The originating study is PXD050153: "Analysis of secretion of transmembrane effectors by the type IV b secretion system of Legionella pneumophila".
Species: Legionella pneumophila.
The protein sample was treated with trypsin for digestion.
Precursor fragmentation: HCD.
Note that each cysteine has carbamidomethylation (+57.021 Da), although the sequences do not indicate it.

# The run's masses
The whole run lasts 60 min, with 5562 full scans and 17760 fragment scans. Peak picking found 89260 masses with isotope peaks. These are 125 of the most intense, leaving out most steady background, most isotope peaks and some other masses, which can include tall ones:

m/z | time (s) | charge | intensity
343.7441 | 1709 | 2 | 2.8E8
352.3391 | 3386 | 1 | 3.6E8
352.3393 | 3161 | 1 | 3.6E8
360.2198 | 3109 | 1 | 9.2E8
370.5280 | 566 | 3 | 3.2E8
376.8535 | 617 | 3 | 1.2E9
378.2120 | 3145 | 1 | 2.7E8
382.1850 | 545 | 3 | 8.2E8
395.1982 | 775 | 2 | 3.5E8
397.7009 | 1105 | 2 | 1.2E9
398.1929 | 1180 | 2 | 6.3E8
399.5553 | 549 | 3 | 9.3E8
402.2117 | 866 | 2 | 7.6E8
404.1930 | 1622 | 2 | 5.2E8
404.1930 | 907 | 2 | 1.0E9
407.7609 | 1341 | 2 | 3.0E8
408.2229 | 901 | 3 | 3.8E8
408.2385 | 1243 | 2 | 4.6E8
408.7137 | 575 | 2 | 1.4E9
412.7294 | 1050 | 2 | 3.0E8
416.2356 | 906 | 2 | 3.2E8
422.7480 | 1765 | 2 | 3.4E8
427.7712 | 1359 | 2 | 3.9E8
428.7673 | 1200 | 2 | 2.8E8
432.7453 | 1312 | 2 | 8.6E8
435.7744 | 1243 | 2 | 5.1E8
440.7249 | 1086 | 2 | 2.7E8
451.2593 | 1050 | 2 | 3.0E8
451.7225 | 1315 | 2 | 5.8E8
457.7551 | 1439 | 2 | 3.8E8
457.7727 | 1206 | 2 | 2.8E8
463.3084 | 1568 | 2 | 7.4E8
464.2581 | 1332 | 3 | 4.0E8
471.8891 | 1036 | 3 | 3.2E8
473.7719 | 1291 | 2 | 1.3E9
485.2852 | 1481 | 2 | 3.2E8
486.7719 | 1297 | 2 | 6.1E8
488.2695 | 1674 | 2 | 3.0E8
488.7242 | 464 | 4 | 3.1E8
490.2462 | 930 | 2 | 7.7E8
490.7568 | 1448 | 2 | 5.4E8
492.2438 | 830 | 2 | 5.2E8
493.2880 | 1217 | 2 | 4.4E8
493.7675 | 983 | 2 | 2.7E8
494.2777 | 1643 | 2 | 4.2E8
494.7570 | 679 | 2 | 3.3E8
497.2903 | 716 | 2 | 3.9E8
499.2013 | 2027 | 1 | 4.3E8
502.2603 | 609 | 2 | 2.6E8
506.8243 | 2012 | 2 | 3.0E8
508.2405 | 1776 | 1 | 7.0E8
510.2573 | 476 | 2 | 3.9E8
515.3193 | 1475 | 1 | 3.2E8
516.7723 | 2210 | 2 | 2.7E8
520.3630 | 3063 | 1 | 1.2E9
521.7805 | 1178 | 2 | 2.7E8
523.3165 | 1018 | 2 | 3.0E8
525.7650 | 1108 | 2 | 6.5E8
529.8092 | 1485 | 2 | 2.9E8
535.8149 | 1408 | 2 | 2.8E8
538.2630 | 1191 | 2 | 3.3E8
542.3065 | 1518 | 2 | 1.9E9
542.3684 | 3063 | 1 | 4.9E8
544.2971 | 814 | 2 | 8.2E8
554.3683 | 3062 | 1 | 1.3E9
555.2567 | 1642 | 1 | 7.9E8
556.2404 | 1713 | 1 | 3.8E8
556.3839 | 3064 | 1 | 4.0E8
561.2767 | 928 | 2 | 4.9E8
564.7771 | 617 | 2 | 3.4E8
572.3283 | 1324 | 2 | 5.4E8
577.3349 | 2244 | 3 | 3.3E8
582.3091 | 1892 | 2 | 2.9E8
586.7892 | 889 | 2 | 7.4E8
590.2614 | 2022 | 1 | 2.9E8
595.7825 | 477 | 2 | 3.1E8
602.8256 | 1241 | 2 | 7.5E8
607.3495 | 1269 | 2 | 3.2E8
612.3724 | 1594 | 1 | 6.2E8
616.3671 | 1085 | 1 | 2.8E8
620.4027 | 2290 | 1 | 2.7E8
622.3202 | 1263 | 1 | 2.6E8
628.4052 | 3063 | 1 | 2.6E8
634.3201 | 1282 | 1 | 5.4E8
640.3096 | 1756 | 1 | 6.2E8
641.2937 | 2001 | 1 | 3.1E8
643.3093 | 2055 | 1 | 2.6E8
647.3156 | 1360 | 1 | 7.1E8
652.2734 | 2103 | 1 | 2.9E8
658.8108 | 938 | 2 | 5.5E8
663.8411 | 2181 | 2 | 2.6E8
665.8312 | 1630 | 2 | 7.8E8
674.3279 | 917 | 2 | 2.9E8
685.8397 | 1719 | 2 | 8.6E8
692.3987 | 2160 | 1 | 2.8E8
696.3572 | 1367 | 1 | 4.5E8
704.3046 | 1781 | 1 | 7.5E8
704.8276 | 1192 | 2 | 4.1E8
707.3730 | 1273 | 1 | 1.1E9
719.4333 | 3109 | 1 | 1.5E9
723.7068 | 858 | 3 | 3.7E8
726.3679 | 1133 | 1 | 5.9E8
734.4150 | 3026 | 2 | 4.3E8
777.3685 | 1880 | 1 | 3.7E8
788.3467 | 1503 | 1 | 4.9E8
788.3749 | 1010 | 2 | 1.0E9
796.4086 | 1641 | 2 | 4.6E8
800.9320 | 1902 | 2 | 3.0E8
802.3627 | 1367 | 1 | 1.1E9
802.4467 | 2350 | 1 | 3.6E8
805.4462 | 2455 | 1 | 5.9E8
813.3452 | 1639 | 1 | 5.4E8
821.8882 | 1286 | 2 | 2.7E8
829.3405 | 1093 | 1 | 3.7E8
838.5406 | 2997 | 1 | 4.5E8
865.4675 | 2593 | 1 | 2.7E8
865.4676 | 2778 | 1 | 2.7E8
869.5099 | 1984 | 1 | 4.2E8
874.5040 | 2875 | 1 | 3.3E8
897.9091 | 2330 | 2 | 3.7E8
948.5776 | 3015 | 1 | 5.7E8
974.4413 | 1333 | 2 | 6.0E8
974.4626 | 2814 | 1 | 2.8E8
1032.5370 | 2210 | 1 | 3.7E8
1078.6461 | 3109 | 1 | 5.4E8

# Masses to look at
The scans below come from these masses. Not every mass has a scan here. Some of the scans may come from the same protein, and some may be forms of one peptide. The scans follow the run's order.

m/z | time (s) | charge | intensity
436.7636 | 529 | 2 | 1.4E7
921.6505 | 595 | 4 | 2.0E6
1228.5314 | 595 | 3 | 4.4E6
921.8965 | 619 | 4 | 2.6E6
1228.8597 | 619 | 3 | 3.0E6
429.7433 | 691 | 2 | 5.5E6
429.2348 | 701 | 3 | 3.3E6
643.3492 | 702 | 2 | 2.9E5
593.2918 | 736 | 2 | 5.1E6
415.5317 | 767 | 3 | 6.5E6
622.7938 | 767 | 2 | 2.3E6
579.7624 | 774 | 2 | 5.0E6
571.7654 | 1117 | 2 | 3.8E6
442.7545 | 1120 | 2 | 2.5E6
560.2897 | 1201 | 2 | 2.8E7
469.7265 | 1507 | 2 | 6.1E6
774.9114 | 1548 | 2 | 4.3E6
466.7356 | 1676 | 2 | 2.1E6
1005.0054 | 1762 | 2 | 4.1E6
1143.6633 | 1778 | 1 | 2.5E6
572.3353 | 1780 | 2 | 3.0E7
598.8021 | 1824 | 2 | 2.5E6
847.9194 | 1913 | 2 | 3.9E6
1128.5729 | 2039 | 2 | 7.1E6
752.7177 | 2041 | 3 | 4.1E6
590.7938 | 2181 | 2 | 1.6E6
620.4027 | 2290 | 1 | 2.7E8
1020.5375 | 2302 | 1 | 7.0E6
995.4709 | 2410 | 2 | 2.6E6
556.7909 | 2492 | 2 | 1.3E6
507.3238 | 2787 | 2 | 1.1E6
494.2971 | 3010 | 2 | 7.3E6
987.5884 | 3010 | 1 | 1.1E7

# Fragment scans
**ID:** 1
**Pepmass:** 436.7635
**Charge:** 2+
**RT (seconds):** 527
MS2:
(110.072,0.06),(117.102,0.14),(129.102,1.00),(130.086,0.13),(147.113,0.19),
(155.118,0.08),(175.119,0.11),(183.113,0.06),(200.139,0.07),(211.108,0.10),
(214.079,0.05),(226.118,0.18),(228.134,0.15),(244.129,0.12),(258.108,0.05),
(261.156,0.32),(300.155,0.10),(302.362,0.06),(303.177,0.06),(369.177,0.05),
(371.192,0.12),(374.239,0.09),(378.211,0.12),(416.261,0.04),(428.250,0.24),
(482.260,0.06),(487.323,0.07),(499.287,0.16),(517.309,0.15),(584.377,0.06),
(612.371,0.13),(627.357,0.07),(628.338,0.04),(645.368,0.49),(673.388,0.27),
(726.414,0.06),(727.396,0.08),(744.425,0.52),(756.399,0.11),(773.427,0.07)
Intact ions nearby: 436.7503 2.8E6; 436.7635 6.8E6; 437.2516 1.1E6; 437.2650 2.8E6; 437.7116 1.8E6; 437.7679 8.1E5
Possible sequences:
1) KALDALNK - 0.95
From: Protein BatD (JBJ86_04035, A0AAN5PF87)
Peaks accounted for:
y1-18 129.102
y7 744.425
y2 261.156
y6 673.388
b4 428.250
y1 147.113
b5 499.287
internal LN 228.134
b6 612.371
y1-17 130.086
internal ALDA 371.192
y2-17 244.129
internal ALD 300.155
y3 374.239
y7-17 727.396
b2 200.139
b2-17 183.113
b5-17 482.260
a6 584.377
b7 726.414

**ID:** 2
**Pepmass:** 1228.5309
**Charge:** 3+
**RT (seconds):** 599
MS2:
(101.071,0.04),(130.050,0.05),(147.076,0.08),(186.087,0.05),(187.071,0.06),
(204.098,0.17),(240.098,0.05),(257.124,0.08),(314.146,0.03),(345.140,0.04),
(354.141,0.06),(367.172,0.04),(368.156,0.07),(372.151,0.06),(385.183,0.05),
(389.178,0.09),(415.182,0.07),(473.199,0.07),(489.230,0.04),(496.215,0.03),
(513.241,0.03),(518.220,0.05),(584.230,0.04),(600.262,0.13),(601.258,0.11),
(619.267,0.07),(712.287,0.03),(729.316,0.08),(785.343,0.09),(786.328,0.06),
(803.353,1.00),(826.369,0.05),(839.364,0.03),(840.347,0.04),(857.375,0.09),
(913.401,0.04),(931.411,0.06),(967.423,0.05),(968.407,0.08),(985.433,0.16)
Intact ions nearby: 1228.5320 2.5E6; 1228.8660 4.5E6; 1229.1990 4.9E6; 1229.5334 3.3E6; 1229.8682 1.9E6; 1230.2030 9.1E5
Possible sequences:
1) TDQQQQQQPTDQQQQGGENTGNNQAQPSTEGQGQ - 0.90
From: Uncharacterized protein (C3928_09070, A0A133X5M5)
Peaks accounted for:
y8 803.353
y2 204.098
b8 985.433
internal PSTEGQ 600.262
b5 601.258
y8-18 785.343
y4 389.178
b7 857.375
b8-17 968.407
internal QQ 257.124
y1 147.076
b6 729.316
b4 473.199
internal PSTE 415.182
y6 619.267
y4-17 372.151
y8-17 786.328
y9 931.411
y2-17 187.071
b8-18 967.423
y5 518.220
internal QQQ 385.183
y1-17 130.050
y2-18 186.087
imm Q 101.071
y9-18 913.401
b7-17 840.347
b3 345.140
b5-17 584.230
internal QQQQ 513.241
b7-18 839.364
b6-17 712.287
y3-18 314.146

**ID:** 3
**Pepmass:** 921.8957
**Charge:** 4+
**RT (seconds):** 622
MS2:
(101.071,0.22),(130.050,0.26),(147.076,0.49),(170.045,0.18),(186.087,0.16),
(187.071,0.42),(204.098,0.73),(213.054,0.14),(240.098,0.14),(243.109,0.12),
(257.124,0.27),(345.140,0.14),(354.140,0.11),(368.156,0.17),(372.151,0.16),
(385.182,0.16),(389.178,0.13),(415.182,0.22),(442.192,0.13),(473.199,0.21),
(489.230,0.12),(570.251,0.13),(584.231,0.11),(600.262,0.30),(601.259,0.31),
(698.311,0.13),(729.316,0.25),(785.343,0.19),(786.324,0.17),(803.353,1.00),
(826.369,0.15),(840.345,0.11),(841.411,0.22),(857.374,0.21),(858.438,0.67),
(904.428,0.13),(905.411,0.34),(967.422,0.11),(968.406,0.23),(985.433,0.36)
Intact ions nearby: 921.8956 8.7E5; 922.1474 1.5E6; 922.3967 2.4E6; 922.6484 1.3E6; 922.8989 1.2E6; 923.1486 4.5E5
Possible sequences:
1) TDQQQQQQPTDQQQQGGENTGNN(+0.98)QAQPSTEGQGQ - 0.20
2) TDQQQQQQPTDQQQQGGEN(+0.98)TGNNQAQPSTEGQGQ - 0.20
3) TDQQQQQQPTDQQQQGGENTGN(+0.98)NQAQPSTEGQGQ - 0.20
4) TDQQQQQQPTDQQQQGGENTGNNQ(+0.98)AQPSTEGQGQ - 0.05
From: Uncharacterized protein (C3928_09070, A0A133X5M5), if the peptide is right
Fragments explained for the first candidate:
y8 803.353
y2 204.098
y1 147.076
y2-17 187.071
b8 985.433
b5 601.259
internal PSTEGQ 600.262
internal QQ 257.124
y1-17 130.050
b6 729.316
b8-17 968.406
imm Q 101.071
internal PSTE 415.182
b4 473.199
b7 857.374
y8-18 785.343
y8-17 786.324
internal QQQ 385.182
y4-17 372.151
y2-18 186.087
b3 345.140
internal PTDQQ 570.251
y4 389.178
internal QPTD 442.192
internal PTDQQQ 698.311
internal QGG 243.109
b5-17 584.231
b7-17 840.345
b8-18 967.422

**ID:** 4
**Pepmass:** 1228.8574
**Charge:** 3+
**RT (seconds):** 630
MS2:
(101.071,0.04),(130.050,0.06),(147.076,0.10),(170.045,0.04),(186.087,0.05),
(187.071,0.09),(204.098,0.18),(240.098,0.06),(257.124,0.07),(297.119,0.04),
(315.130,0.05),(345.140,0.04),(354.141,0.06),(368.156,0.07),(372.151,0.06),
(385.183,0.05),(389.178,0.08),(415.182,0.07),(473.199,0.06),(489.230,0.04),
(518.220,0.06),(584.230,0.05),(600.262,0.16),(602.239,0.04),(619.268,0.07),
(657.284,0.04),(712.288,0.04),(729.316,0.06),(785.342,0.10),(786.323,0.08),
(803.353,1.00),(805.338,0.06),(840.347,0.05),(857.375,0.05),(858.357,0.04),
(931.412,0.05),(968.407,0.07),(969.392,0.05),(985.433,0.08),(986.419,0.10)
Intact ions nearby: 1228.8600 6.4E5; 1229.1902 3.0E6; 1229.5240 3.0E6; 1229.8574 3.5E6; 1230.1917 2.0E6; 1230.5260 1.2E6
Possible sequences:
1) TDQQQQQQ(+0.98)PTDQQQQGGENTGNNQAQPSTEGQGQ - 0.25
2) TDQQQQQ(+0.98)QPTDQQQQGGENTGNNQAQPSTEGQGQ - 0.20
3) TDQQQ(+0.98)QQQPTDQQQQGGENTGNNQAQPSTEGQGQ - 0.10
Too few site-determining ions to place the modification firmly.
From: Uncharacterized protein (C3928_09070, A0A133X5M5), if the peptide is right
Fragments explained for the first candidate:
y8 803.353
y2 204.098
internal PSTEGQ 600.262
y8-18 785.342
y1 147.076
b8 986.419
y2-17 187.071
y4 389.178
y8-17 786.323
internal PSTE 415.182
y6 619.268
b8-18 968.407
internal QQ 257.124
b4 473.199
y4-17 372.151
y5 518.220
y1-17 130.050
b6 729.316
y2-18 186.087
b8-17 969.392
internal QQQ 385.183
y9 931.412
b5-17 584.230
b7-17 840.347
b7 857.375
y3-17 315.130
y6-17 602.239
b3 345.140
b6-17 712.288
imm Q 101.071

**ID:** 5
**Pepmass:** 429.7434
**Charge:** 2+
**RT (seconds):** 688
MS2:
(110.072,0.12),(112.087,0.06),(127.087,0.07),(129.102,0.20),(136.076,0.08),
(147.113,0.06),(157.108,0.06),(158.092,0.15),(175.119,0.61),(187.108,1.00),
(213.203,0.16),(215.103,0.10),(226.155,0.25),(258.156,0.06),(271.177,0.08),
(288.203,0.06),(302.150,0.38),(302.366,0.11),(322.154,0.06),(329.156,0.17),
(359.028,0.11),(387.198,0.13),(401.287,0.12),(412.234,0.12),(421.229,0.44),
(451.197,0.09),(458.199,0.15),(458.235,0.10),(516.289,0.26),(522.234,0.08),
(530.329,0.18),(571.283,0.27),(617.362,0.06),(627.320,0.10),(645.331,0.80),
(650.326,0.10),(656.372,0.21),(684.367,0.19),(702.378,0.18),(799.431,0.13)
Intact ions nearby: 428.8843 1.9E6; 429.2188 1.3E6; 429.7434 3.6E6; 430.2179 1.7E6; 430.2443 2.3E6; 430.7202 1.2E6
Possible sequences:
1) RGDELLR - 0.99
From: Protein BatD (JBJ86_04035, A0AAN5PF87)
Peaks accounted for:
y1 175.119
parent-17^2+ 421.229
b5 571.283
a6 656.372
b6 684.367
y6 702.378
y4 530.329
b3 329.156
b4 458.199
y1-17 158.092
y3 401.287
y2-17 271.177
y1-18 157.108
imm R-17 112.087
y2 288.203

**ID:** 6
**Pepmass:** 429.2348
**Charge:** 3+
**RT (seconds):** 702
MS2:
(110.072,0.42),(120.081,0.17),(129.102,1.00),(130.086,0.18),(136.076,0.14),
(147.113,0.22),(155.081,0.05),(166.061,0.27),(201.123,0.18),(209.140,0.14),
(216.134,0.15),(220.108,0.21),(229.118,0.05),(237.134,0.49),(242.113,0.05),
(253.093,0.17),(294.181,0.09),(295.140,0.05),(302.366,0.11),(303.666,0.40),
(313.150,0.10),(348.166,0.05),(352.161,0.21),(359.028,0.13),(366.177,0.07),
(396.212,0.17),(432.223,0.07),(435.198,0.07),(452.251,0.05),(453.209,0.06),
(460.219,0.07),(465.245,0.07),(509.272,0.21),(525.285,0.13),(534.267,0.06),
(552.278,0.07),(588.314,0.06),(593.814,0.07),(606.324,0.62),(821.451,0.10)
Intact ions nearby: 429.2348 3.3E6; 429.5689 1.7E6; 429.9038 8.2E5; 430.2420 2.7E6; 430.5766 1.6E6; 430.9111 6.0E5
Possible sequences:
1) VHDLSKPGSAFK - 0.99
From: SDR family oxidoreductase (O6C86_07370, A0AAP3HCQ6)
Peaks accounted for:
y1-18 129.102
y6 606.324
b2 237.134
imm H 110.072
y6^2+ 303.666
y1 147.113
y5 509.272
b3 352.161
y1-17 130.086
internal LS 201.123
y11^3+ 396.212
imm F 120.081
internal HD 253.093
internal SK 216.134
a2 209.140
y10^2+ 525.285
y8 821.451
internal PGSA 313.150
y2 294.181
internal PGSAF 460.219
b5 552.278
b4 465.245
y11^2+ 593.814
internal HDL 366.177
internal HDLS 453.209
y6-18 588.314
b5-18 534.267
internal DL 229.118
y4 452.251
internal PGS 242.113
internal PG 155.081

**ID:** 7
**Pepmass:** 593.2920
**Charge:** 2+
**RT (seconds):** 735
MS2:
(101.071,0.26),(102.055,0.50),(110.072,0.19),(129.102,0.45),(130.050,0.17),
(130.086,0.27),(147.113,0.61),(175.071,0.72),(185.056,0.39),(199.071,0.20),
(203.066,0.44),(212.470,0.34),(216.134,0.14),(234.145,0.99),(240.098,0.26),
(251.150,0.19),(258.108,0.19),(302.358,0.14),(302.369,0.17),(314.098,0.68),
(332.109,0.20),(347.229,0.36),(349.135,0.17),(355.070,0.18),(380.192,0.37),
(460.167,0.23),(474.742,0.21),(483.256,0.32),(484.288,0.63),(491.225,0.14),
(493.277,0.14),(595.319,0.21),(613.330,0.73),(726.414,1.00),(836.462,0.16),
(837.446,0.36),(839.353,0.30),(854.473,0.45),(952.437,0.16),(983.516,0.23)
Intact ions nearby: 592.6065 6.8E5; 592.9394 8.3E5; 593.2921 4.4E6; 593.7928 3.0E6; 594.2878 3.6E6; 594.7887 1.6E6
Possible sequences:
1) DSEQLEHISK - 0.99
From: SDR family oxidoreductase (O6C86_07370, A0AAP3HCQ6)
Peaks accounted for:
y6 726.414
y2 234.145
y5 613.330
a2 175.071
b3-18 314.098
y4 484.288
y1 147.113
imm E 102.055
y1-18 129.102
y7 854.473
b2 203.066
b2-18 185.056
internal LEH 380.192
y7-17 837.446
y3 347.229
y8-18^2+ 483.256
b7 839.353
y1-17 130.086
imm Q 101.071
internal EQ-18 240.098
y8 983.516
b4 460.167
y5-18 595.319
b3 332.109
imm H 110.072
internal HI 251.150
internal EQ 258.108
y7-18 836.462
b8 952.437
y2-18 216.134
internal LEHI 493.277

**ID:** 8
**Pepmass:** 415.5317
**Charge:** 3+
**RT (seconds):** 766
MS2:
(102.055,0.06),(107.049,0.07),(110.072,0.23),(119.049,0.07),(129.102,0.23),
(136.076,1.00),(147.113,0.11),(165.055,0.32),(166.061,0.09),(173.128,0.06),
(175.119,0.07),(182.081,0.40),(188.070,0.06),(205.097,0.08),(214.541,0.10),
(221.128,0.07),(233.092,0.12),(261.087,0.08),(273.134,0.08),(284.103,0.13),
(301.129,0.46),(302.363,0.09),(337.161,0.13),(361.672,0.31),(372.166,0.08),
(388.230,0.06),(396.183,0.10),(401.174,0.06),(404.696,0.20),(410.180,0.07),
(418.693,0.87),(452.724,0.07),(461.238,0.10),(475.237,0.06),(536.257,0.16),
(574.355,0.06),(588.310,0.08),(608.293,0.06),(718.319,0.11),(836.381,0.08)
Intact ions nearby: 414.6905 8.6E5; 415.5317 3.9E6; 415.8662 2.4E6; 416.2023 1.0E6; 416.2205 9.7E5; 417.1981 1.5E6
Possible sequences:
1) YHAVHNNINY - 0.99
From: Protein BatD (JBJ86_04035, A0AAN5PF87)
Peaks accounted for:
imm Y 136.076
b7^2+ 418.693
b2 301.129
y1 182.081
b6^2+ 361.672
imm H 110.072
b3 372.166
a2 273.134
b7 836.381
b7-17^2+ 410.180
b5 608.293
b8^2+ 475.237

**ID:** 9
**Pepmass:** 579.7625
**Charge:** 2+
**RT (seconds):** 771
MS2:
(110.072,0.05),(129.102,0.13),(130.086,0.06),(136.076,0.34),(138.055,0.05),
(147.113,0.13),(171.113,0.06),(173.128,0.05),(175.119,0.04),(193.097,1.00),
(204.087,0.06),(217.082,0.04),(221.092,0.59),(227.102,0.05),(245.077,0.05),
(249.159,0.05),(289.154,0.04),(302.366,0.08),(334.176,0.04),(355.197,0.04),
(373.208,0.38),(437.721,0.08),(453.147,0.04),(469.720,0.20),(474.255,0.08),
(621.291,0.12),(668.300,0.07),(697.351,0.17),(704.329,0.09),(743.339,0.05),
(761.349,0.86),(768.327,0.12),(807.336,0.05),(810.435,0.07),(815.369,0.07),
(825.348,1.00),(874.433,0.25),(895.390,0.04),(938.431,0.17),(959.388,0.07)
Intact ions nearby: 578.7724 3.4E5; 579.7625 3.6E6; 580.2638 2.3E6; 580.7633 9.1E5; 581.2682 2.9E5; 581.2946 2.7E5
Possible sequences:
1) GYIGM(+15.99)M(+15.99)TPEK - 0.99
From: SDR family oxidoreductase (O6C86_07370, A0AAP3HCQ6)
Peaks accounted for:
y7 825.348
a2 193.097
y7-64 761.349
b2 221.092
y3 373.208
imm Y 136.076
y8-64 874.433
y8^2+ 469.720
y8 938.431
y1 147.113
y1-18 129.102
y6 768.327
y5 621.291
y6-64 704.329
y8-64^2+ 437.721
y4 474.255
internal IG 171.113
y1-17 130.086
y7-18 807.336
internal PE 227.102
b3 334.176
internal GM(+15.99)M(+15.99)T 453.147
y3-18 355.197

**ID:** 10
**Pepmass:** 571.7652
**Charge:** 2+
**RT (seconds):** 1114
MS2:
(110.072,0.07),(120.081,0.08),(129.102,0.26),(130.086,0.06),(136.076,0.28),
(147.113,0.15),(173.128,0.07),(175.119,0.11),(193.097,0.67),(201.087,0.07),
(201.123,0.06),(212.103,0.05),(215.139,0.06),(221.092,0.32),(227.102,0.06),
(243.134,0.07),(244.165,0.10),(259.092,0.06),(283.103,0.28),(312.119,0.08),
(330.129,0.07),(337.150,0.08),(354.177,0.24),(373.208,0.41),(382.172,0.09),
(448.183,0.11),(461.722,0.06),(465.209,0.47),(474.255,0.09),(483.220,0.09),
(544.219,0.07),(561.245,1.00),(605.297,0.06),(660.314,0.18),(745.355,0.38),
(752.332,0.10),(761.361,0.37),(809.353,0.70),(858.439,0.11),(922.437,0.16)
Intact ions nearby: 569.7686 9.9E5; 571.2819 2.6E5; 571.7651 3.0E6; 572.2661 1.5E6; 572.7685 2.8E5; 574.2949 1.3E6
Compared with scan 9, the neutral mass is about 15.99 Da lighter. Recurring here: scan 9's b2, y1, y3 and y4. Shifted by that mass, divided by the ion's charge: that scan's y5 to 605.297, y6 to 752.332, y7 to 809.353, y8 to 922.437, y8^2+ to 461.722.
Possible sequences:
1) GYIGM(+15.99)MTPEK - 0.90
2) GYIGMM(+15.99)TPEK - 0.05
Too few site-determining ions to place the modification firmly.
From: SDR family oxidoreductase (O6C86_07370, A0AAP3HCQ6)
Fragments explained for the first candidate:
y7 809.353
a2 193.097
y3 373.208
y7-64 745.355
b2 221.092
imm Y 136.076
y1-18 129.102
y8 922.437
y1 147.113
y8-64 858.439
y6 752.332
y4 474.255
y8^2+ 461.722
y5 605.297
y1-17 130.086

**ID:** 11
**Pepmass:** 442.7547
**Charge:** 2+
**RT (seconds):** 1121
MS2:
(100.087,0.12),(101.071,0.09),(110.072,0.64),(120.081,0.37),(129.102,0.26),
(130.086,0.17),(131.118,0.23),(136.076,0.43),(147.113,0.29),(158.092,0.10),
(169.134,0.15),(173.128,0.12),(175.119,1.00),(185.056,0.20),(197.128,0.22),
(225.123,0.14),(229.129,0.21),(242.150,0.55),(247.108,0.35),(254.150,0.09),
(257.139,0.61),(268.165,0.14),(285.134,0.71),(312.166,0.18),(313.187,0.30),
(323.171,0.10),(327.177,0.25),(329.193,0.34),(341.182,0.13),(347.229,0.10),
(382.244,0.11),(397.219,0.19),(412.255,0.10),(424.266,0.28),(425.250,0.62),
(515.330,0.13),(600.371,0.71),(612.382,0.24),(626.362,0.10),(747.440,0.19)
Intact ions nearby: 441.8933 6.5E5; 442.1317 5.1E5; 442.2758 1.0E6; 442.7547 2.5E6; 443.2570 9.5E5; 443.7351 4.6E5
Possible sequences:
1) HFPGVSIK - 0.95
From: Peptidoglycan D,D-transpeptidase MrdA (mrdA, A0A2S6EZ82)
Peaks accounted for:
b2 285.134
y6 600.371
imm H 110.072
a2 257.139
imm F 120.081
y1 147.113
y1-18 129.102
y7 747.440
y1-17 130.086
internal PGVS 341.182
y3 347.229
internal PGV 254.150

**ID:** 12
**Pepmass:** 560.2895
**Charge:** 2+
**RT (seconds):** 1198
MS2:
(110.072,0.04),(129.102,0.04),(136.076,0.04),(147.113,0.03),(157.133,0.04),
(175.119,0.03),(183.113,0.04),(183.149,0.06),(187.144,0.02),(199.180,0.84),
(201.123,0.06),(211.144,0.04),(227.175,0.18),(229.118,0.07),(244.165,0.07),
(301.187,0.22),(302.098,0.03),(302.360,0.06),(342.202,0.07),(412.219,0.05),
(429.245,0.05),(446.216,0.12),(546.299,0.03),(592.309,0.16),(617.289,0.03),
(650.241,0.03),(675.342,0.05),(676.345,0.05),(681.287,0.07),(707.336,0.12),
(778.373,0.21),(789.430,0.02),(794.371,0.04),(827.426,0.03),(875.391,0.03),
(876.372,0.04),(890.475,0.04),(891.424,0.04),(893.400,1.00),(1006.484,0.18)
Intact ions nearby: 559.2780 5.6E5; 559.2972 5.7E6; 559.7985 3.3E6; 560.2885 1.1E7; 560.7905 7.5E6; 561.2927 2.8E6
Possible sequences:
1) LLDADYQGPK - 0.99
From: Protein BatD (JBJ86_04035, A0AAN5PF87)
Peaks accounted for:
y8 893.400
a2 199.180
y3 301.187
y7 778.373
b2 227.175
y9 1006.484
y5 592.309
y6 707.336
internal LD 229.118
y2 244.165
b3 342.202
internal LD-28 201.123
y4 429.245
y4-17 412.219
y8-17 876.372
y1-18 129.102
imm Y 136.076
internal DAD 302.098
y8-18 875.391
y1 147.113

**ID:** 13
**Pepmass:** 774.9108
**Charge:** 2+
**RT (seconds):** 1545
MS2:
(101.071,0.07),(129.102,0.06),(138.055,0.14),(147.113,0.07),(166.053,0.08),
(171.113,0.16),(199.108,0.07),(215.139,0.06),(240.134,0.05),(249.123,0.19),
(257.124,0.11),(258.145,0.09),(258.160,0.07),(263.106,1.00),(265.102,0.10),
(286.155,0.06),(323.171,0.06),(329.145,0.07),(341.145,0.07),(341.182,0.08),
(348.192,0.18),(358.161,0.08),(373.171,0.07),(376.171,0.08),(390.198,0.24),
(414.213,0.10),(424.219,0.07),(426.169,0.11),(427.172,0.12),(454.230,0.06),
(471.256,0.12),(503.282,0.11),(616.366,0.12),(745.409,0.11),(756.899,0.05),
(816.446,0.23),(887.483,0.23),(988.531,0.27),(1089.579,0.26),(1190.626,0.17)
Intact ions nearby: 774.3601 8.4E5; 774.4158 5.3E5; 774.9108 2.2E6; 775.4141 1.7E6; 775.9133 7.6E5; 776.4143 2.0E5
Possible sequences:
1) IGSTTTTAAELINEK - 0.99
From: Polysaccharide ABC transporter, ATP binding protein (lpg0773, Q5ZXF8)
Peaks accounted for:
y9 988.531
y10 1089.579
y3 390.198
y8 887.483
y7 816.446
y11 1190.626
b2 171.113
y5 616.366
y4 503.282
y6 745.409
b3 258.145
b4-18 341.182
y3-17 373.171
y1 147.113
y1-18 129.102
b3-18 240.134

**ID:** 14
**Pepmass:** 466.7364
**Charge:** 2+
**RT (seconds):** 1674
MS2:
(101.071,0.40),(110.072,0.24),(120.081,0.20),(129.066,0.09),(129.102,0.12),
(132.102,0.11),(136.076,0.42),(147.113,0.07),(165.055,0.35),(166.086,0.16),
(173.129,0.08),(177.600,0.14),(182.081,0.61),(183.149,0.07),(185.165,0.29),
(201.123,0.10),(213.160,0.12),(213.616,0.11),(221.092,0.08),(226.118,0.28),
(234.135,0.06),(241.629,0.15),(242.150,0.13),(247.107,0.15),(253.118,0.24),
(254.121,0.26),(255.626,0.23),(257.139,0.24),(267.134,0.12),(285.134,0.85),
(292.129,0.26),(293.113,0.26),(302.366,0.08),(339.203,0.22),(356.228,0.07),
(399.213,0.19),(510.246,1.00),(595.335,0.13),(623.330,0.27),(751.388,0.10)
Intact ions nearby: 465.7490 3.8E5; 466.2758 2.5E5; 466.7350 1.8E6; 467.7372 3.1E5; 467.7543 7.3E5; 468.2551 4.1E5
Possible sequences:
1) HFPQLQY - 0.95
From: Uncharacterized protein (Q9RDZ1)
Peaks accounted for:
b4 510.246
b2 285.134
y1 182.081
imm Y 136.076
imm Q 101.071
internal PQ 226.118
b5 623.330
y2-18 292.129
y2-17 293.113
a2 257.139
imm H 110.072
b4^2+ 255.626
internal PQL 339.203
imm F 120.081
a5 595.335
internal QL 242.150
b6 751.388

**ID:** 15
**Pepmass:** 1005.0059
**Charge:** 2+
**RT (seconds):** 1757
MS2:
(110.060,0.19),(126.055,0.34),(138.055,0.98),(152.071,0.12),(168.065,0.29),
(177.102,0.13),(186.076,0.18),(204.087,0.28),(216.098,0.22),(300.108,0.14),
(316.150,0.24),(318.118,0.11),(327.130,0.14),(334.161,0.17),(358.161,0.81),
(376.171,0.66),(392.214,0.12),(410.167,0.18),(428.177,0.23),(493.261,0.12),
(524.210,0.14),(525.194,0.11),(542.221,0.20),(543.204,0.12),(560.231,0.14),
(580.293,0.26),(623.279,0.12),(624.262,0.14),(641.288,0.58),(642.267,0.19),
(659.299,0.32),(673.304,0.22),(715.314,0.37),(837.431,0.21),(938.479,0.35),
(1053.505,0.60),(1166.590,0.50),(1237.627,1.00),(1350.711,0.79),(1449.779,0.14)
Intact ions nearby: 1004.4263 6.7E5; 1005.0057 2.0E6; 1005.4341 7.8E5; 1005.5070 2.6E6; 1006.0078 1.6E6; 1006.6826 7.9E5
Possible sequences: unknown

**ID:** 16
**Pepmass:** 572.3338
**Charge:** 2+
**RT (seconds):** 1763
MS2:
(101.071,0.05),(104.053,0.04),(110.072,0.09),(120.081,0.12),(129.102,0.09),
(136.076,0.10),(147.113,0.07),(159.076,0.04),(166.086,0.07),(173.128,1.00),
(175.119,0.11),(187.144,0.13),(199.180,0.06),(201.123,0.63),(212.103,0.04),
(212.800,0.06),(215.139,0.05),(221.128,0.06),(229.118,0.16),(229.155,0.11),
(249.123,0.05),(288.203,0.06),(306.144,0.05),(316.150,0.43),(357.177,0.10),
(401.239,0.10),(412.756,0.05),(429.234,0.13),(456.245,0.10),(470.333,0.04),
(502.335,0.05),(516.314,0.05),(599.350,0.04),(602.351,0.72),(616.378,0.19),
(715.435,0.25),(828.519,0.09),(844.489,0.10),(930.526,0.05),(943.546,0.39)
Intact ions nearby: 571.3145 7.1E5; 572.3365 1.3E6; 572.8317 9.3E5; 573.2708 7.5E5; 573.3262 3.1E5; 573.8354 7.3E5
Possible sequences:
1) SIDIIPSTAVK - 0.99
From: Protein BatD (JBJ86_04035, A0AAN5PF87)
Peaks accounted for:
a2 173.128
y6 602.351
b2 201.123
b3 316.150
y9 943.546
y7 715.435
internal ID 229.118
b4 429.234
y2-17 229.155
internal PSTAV 456.245
y4-17 401.239
internal PSTA 357.177
y1-18 129.102
y8 828.519
y1 147.113

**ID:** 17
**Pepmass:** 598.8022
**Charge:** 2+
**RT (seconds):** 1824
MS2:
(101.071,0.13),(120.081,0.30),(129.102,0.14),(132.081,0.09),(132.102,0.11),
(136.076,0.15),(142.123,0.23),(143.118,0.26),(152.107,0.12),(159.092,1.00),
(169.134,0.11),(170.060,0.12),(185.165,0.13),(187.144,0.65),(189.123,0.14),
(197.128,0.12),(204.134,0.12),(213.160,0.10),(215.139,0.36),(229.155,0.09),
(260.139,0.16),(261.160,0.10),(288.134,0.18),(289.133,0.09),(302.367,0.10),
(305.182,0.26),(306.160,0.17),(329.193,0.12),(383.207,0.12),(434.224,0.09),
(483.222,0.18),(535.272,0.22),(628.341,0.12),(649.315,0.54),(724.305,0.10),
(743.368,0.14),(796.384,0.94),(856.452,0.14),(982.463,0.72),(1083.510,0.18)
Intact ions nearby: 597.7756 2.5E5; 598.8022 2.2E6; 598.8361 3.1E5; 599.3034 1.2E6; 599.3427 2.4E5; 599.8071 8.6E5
Possible sequences:
1) LTWFNTETGK - 0.99
From: Protein BatD (JBJ86_04035, A0AAN5PF87)
Peaks accounted for:
imm W 159.092
y7 796.384
y8 982.463
a2 187.144
y6 649.315
b2 215.139
imm F 120.081
y3 305.182
y5 535.272
y9 1083.510
y8-17^2+ 483.222
internal TW 288.134
internal TW-28 260.139
y1-18 129.102
b3-18 383.207
b2-18 197.128
y2 204.134
y4 434.224

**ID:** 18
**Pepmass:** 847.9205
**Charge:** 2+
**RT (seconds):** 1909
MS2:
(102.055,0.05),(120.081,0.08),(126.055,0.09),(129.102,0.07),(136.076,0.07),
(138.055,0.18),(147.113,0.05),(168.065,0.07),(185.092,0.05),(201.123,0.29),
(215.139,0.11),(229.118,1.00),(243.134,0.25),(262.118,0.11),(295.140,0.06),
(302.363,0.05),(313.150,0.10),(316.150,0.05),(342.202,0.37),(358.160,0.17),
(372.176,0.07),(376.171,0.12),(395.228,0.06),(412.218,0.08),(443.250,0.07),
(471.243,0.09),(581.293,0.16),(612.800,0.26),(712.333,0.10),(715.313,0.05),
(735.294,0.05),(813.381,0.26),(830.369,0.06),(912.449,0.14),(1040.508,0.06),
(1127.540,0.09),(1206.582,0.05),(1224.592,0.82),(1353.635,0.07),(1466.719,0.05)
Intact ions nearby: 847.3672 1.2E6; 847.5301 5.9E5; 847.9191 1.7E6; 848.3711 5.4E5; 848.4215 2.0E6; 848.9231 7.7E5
Possible sequences:
1) VELEPSQVTMGETFK - 0.99
From: Protein BatD (JBJ86_04035, A0AAN5PF87)
Peaks accounted for:
b2 229.118
y11 1224.592
b3 342.202
a2 201.123
y11^2+ 612.800
y7 813.381
internal EL 243.134
y5 581.293
y8 912.449
internal EL-28 215.139
y6 712.333
internal PSQ 313.150
y10 1127.540
b4 471.243
imm F 120.081
internal PSQV 412.218
y1-18 129.102
y12 1353.635
internal ELE 372.176
a4 443.250
y3 395.228
y9 1040.508
internal PSQ-18 295.140
y1 147.113
y13 1466.719
y11-18 1206.582
internal PS 185.092
imm E 102.055

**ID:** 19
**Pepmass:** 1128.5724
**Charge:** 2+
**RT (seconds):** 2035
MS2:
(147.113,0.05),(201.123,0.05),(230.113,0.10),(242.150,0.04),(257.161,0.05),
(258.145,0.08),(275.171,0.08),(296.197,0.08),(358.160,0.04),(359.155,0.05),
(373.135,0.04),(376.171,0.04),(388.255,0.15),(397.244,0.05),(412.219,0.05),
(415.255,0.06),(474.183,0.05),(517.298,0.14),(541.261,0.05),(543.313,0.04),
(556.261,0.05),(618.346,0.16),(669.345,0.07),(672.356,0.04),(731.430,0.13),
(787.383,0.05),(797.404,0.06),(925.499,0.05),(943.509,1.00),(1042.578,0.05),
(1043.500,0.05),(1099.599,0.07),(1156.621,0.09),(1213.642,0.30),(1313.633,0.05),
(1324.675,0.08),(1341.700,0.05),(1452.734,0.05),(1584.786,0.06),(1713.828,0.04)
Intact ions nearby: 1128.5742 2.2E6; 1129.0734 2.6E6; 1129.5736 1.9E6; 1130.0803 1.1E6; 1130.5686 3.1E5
Possible sequences:
1) LSITQEDQQGGGVPDLTELQK - 0.99
From: Protein BatD (JBJ86_04035, A0AAN5PF87)
Peaks accounted for:
y8 943.509
y12 1213.642
y5 618.346
y3 388.255
y4 517.298
y6 731.430
internal TQ 230.113
y11 1156.621
y13-17 1324.675
y2-17 258.145
y2 275.171
b3-18 296.197
y10 1099.599
internal PDLTEL 669.345
y15 1584.786
b4 415.255
internal TQED 474.183
b4-18 397.244
y9 1042.578
b13 1313.633
b7 787.383
internal PDLTE 556.261
y1 147.113
y8-18 925.499
b2 201.123
y13 1341.700
y14-17 1452.734
y2-18 257.161
internal TQE 359.155
b9 1043.500
internal LQ 242.150
internal QED 373.135
b6 672.356
b5 543.313
y16 1713.828

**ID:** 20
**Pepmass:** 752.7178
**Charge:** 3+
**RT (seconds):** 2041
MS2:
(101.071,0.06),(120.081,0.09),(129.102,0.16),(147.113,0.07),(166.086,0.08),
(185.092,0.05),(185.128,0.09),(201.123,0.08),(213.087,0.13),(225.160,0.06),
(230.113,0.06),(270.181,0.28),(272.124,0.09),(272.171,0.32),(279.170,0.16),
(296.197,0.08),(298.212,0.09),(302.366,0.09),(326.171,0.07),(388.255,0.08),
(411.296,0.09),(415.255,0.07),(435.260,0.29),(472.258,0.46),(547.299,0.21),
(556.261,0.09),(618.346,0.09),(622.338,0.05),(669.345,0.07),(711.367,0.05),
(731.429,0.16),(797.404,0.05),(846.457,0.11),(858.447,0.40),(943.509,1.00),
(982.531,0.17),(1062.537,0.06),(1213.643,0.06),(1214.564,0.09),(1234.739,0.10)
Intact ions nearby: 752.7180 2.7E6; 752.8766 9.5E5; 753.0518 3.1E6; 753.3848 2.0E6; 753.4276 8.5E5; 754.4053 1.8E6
The same neutral mass as scan 19, at another charge and at about the same time. Recurring here: scan 19's b2, b4, y1, y3, y5, y6, y8 and y12.
Possible sequences:
1) LSITQEDQQGGGVPDLTELQK - 0.99
From: Protein BatD (JBJ86_04035, A0AAN5PF87)
Peaks accounted for:
y8 943.509
y8^2+ 472.258
y6 731.429
y1-18 129.102
internal PD 213.087
y7 846.457
y5 618.346
internal PDLTE 556.261
b12 1214.564
b3-18 296.197
y3 388.255
b2 201.123
y1 147.113
internal PDLTEL 669.345
b4 415.255
internal PDL 326.171
internal TQ 230.113
imm Q 101.071
y12 1213.643
internal PD-28 185.092

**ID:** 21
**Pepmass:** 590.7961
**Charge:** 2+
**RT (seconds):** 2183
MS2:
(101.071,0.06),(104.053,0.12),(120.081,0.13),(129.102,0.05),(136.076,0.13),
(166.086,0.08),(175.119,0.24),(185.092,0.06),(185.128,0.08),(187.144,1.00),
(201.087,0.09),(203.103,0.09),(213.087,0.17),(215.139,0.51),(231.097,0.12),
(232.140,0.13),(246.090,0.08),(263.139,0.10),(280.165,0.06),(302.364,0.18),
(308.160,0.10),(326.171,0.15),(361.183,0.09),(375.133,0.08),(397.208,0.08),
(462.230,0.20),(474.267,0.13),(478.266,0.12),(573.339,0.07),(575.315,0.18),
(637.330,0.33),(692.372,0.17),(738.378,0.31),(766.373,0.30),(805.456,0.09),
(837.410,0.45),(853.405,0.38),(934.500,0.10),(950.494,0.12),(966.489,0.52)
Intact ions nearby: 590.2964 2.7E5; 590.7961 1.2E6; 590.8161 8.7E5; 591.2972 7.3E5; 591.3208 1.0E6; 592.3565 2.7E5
Possible sequences:
1) ETIAEYLEGR - 0.99
From: Uncharacterized protein (Q9RDZ1)
Peaks accounted for:
y7 837.410
y5 637.330
y6 766.373
y1 175.119
b2-18 213.087
b3-18 326.171
imm Y 136.076
y4 474.267
y2 232.140
y8 950.494
b2 231.097
a2 203.103
y3 361.183
b4-18 397.208

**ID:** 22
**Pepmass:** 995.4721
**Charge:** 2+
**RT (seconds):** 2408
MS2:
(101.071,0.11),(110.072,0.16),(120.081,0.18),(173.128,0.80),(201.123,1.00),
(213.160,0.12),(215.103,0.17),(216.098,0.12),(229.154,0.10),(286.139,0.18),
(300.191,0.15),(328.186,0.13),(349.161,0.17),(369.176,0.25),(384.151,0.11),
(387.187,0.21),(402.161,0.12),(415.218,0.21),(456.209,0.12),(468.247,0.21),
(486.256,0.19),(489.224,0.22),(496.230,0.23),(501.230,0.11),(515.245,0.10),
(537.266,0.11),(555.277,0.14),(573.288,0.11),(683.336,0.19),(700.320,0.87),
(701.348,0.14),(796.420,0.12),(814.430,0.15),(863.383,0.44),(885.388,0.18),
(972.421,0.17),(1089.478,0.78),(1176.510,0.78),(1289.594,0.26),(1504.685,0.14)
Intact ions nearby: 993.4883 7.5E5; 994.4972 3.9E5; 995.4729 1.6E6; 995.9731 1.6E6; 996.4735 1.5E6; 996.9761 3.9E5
Possible sequences:
1) TVVDASQISPEYPNHFW - 0.99
From: Polysaccharide ABC transporter, ATP binding protein (lpg0773, Q5ZXF8)
Peaks accounted for:
b2 201.123
y5 700.320
a2 173.128
y8 1089.478
y9 1176.510
y6 863.383
y10 1289.594
internal PNHF 496.230
y3 489.224
b5-18 468.247
b4 415.218
b5 486.256
b7-18 683.336
internal VDA 286.139
imm F 120.081
internal PNH 349.161
internal VD 215.103
imm H 110.072
b3 300.191
b8 814.430
b7 701.348
y12 1504.685
b6-18 555.277
b8-18 796.420
internal DASQ 402.161
internal SQ 216.098
imm Q 101.071
b6 573.288

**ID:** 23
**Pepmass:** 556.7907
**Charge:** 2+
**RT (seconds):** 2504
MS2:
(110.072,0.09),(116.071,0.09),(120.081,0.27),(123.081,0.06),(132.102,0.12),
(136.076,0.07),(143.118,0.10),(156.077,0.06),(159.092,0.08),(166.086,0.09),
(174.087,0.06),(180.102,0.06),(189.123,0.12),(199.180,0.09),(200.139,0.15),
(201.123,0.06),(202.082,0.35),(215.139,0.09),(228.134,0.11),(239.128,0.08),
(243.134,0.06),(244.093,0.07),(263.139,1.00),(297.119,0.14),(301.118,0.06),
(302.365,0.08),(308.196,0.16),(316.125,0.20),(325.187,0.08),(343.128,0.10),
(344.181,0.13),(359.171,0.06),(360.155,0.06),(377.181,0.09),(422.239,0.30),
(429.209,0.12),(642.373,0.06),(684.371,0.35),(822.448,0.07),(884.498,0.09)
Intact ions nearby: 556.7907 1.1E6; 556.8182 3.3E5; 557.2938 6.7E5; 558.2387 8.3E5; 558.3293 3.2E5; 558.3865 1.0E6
Possible sequences:
1) NSNLPPINPF - 0.99
From: Protein BatD (JBJ86_04035, A0AAN5PF87)
Peaks accounted for:
y2 263.139
y6 684.371
b2 202.082
internal NLPP 422.239
imm F 120.081
b3 316.125
internal LPP 308.196
internal NL-28 200.139
b4 429.209
internal NL 228.134
y3 377.181
y1 166.086
internal NLP 325.187
y3-17 360.155
a2 174.087
y3-18 359.171

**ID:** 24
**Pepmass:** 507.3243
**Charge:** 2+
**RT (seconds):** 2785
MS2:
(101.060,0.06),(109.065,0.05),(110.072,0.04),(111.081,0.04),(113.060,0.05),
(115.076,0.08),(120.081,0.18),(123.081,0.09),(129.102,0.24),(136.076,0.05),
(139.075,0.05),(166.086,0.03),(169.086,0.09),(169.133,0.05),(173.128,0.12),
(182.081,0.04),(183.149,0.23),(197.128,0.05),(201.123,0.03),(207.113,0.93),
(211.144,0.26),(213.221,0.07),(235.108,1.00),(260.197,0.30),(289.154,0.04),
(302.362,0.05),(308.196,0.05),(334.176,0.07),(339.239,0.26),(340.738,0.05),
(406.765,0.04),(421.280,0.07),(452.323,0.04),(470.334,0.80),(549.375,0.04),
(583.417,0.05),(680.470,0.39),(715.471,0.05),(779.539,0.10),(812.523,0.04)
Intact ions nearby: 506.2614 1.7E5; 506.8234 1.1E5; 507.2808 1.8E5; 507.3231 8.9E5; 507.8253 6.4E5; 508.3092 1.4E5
Possible sequences:
1) SFVPIPIKL - 0.99
From: Peptidoglycan D,D-transpeptidase MrdA (mrdA, A0A2S6EZ82)
Peaks accounted for:
b2 235.108
a2 207.113
y4 470.334
y6 680.470
y2 260.197
internal PI 211.144
internal PIK 339.239
internal PI-28 183.149
imm F 120.081
y7 779.539
b3 334.176
internal PIPI 421.280
y5 583.417
internal VP 197.128
internal PIP 308.196
y6^2+ 340.738
internal VP-28 169.133
internal PIPIK 549.375
y4-18 452.323

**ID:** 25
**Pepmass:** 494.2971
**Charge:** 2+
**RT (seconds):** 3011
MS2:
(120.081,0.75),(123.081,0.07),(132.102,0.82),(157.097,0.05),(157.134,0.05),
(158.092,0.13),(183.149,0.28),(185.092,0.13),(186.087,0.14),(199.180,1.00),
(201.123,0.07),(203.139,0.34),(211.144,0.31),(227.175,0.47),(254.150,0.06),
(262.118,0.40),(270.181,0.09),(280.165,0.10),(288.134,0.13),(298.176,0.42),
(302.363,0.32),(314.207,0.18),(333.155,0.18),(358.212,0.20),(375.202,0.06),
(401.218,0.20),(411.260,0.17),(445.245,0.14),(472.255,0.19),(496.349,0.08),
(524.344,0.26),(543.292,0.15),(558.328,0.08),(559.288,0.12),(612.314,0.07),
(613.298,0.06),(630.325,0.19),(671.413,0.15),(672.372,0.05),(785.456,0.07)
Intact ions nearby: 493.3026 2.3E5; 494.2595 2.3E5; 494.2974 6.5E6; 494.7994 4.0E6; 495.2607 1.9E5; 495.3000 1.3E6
Possible sequences:
1) IISPIFNAL - 0.99
From: Protein BatD (JBJ86_04035, A0AAN5PF87)
Peaks accounted for:
a2 199.180
y1 132.102
imm F 120.081
b2 227.175
internal ISP 298.176
internal FN 262.118
y2 203.139
internal PI 211.144
internal PI-28 183.149
b5 524.344
internal PIF 358.212
internal PIFN 472.255
internal FNA 333.155
b3 314.207
b4 411.260
b6 671.413
internal PIFNA 543.292
internal SPIF 445.245
internal NA 186.087
internal NA-28 158.092
internal SP 185.092
internal ISP-18 280.165
a5 496.349
b7 785.456
internal IS 201.123
internal IFN 375.202
internal SP-28 157.097

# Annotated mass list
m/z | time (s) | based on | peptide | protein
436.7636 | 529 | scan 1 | KALDALNK | Protein BatD (A0AAN5PF87)
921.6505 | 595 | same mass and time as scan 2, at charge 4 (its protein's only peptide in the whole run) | TDQQQQQQPTDQQQQGGENTGNNQAQPSTEGQGQ | Uncharacterized protein (A0A133X5M5) (rests on one peptide)
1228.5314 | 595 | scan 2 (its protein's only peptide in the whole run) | TDQQQQQQPTDQQQQGGENTGNNQAQPSTEGQGQ | Uncharacterized protein (A0A133X5M5) (rests on one peptide)
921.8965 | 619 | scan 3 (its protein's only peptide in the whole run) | TDQQQQQQPTDQQQQGGENTGNN(+0.98)QAQPSTEGQGQ (only a guess) | Uncharacterized protein (A0A133X5M5), if the peptide is right (rests on one peptide)
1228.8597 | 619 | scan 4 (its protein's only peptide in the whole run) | TDQQQQQQ(+0.98)PTDQQQQGGENTGNNQAQPSTEGQGQ (only a guess) | Uncharacterized protein (A0A133X5M5), if the peptide is right (rests on one peptide)
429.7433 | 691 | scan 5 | RGDELLR | Protein BatD (A0AAN5PF87)
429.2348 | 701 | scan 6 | VHDLSKPGSAFK | SDR family oxidoreductase (A0AAP3HCQ6)
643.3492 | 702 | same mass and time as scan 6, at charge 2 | VHDLSKPGSAFK | SDR family oxidoreductase (A0AAP3HCQ6)
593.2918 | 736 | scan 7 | DSEQLEHISK | SDR family oxidoreductase (A0AAP3HCQ6)
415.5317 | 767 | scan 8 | YHAVHNNINY | Protein BatD (A0AAN5PF87)
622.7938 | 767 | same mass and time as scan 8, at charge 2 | YHAVHNNINY | Protein BatD (A0AAN5PF87)
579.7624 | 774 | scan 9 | GYIGM(+15.99)M(+15.99)TPEK | SDR family oxidoreductase (A0AAP3HCQ6)
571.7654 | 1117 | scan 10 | GYIGM(+15.99)MTPEK (site uncertain) | SDR family oxidoreductase (A0AAP3HCQ6)
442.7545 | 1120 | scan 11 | HFPGVSIK | mrdA
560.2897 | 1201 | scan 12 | LLDADYQGPK | Protein BatD (A0AAN5PF87)
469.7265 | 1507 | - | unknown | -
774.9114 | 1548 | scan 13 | IGSTTTTAAELINEK | Polysaccharide ABC transporter, ATP binding protein (Q5ZXF8)
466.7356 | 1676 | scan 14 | HFPQLQY | Uncharacterized protein (Q9RDZ1)
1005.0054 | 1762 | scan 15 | unknown | -
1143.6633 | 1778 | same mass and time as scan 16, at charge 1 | SIDIIPSTAVK | Protein BatD (A0AAN5PF87)
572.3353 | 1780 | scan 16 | SIDIIPSTAVK | Protein BatD (A0AAN5PF87)
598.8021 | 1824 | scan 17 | LTWFNTETGK | Protein BatD (A0AAN5PF87)
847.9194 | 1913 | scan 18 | VELEPSQVTMGETFK | Protein BatD (A0AAN5PF87)
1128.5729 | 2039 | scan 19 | LSITQEDQQGGGVPDLTELQK | Protein BatD (A0AAN5PF87)
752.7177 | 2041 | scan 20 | LSITQEDQQGGGVPDLTELQK | Protein BatD (A0AAN5PF87)
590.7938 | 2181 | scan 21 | ETIAEYLEGR | Uncharacterized protein (Q9RDZ1)
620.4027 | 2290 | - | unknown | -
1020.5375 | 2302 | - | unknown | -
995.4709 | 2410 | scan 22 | TVVDASQISPEYPNHFW | Polysaccharide ABC transporter, ATP binding protein (Q5ZXF8)
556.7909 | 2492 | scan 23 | NSNLPPINPF | Protein BatD (A0AAN5PF87)
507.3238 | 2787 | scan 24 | SFVPIPIKL | mrdA
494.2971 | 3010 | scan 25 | IISPIFNAL | Protein BatD (A0AAN5PF87)
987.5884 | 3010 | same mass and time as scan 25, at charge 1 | IISPIFNAL | Protein BatD (A0AAN5PF87)

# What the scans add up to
- Scans 1, 5, 8, 12, 16, 17, 18, 19, 20, 23 and 25: 10 peptides of Protein BatD (JBJ86_04035, A0AAN5PF87). These scans cover residues 26-61, 166-175, 190-199, 218-226, 353-362, 372-382, 451-458, 521-527 and 543-552 of its 552 residues.
- Scans 6, 7, 9 and 10: 3 peptides of SDR family oxidoreductase (O6C86_07370, A0AAP3HCQ6). These scans cover residues 33-42, 56-67 and 201-210 of its 259 residues.
- Scans 11 and 24: 2 peptides of Peptidoglycan D,D-transpeptidase MrdA (mrdA, A0A2S6EZ82). These scans cover residues 138-146 and 162-169 of its 626 residues.
- Scans 13 and 22: 2 peptides of Polysaccharide ABC transporter, ATP binding protein (lpg0773, Q5ZXF8). These scans cover residues 16-30 and 62-78 of its 474 residues.
- Scans 14 and 21: 2 peptides of Uncharacterized protein (Q9RDZ1). These scans cover residues 61-67 and 177-186 of its 239 residues.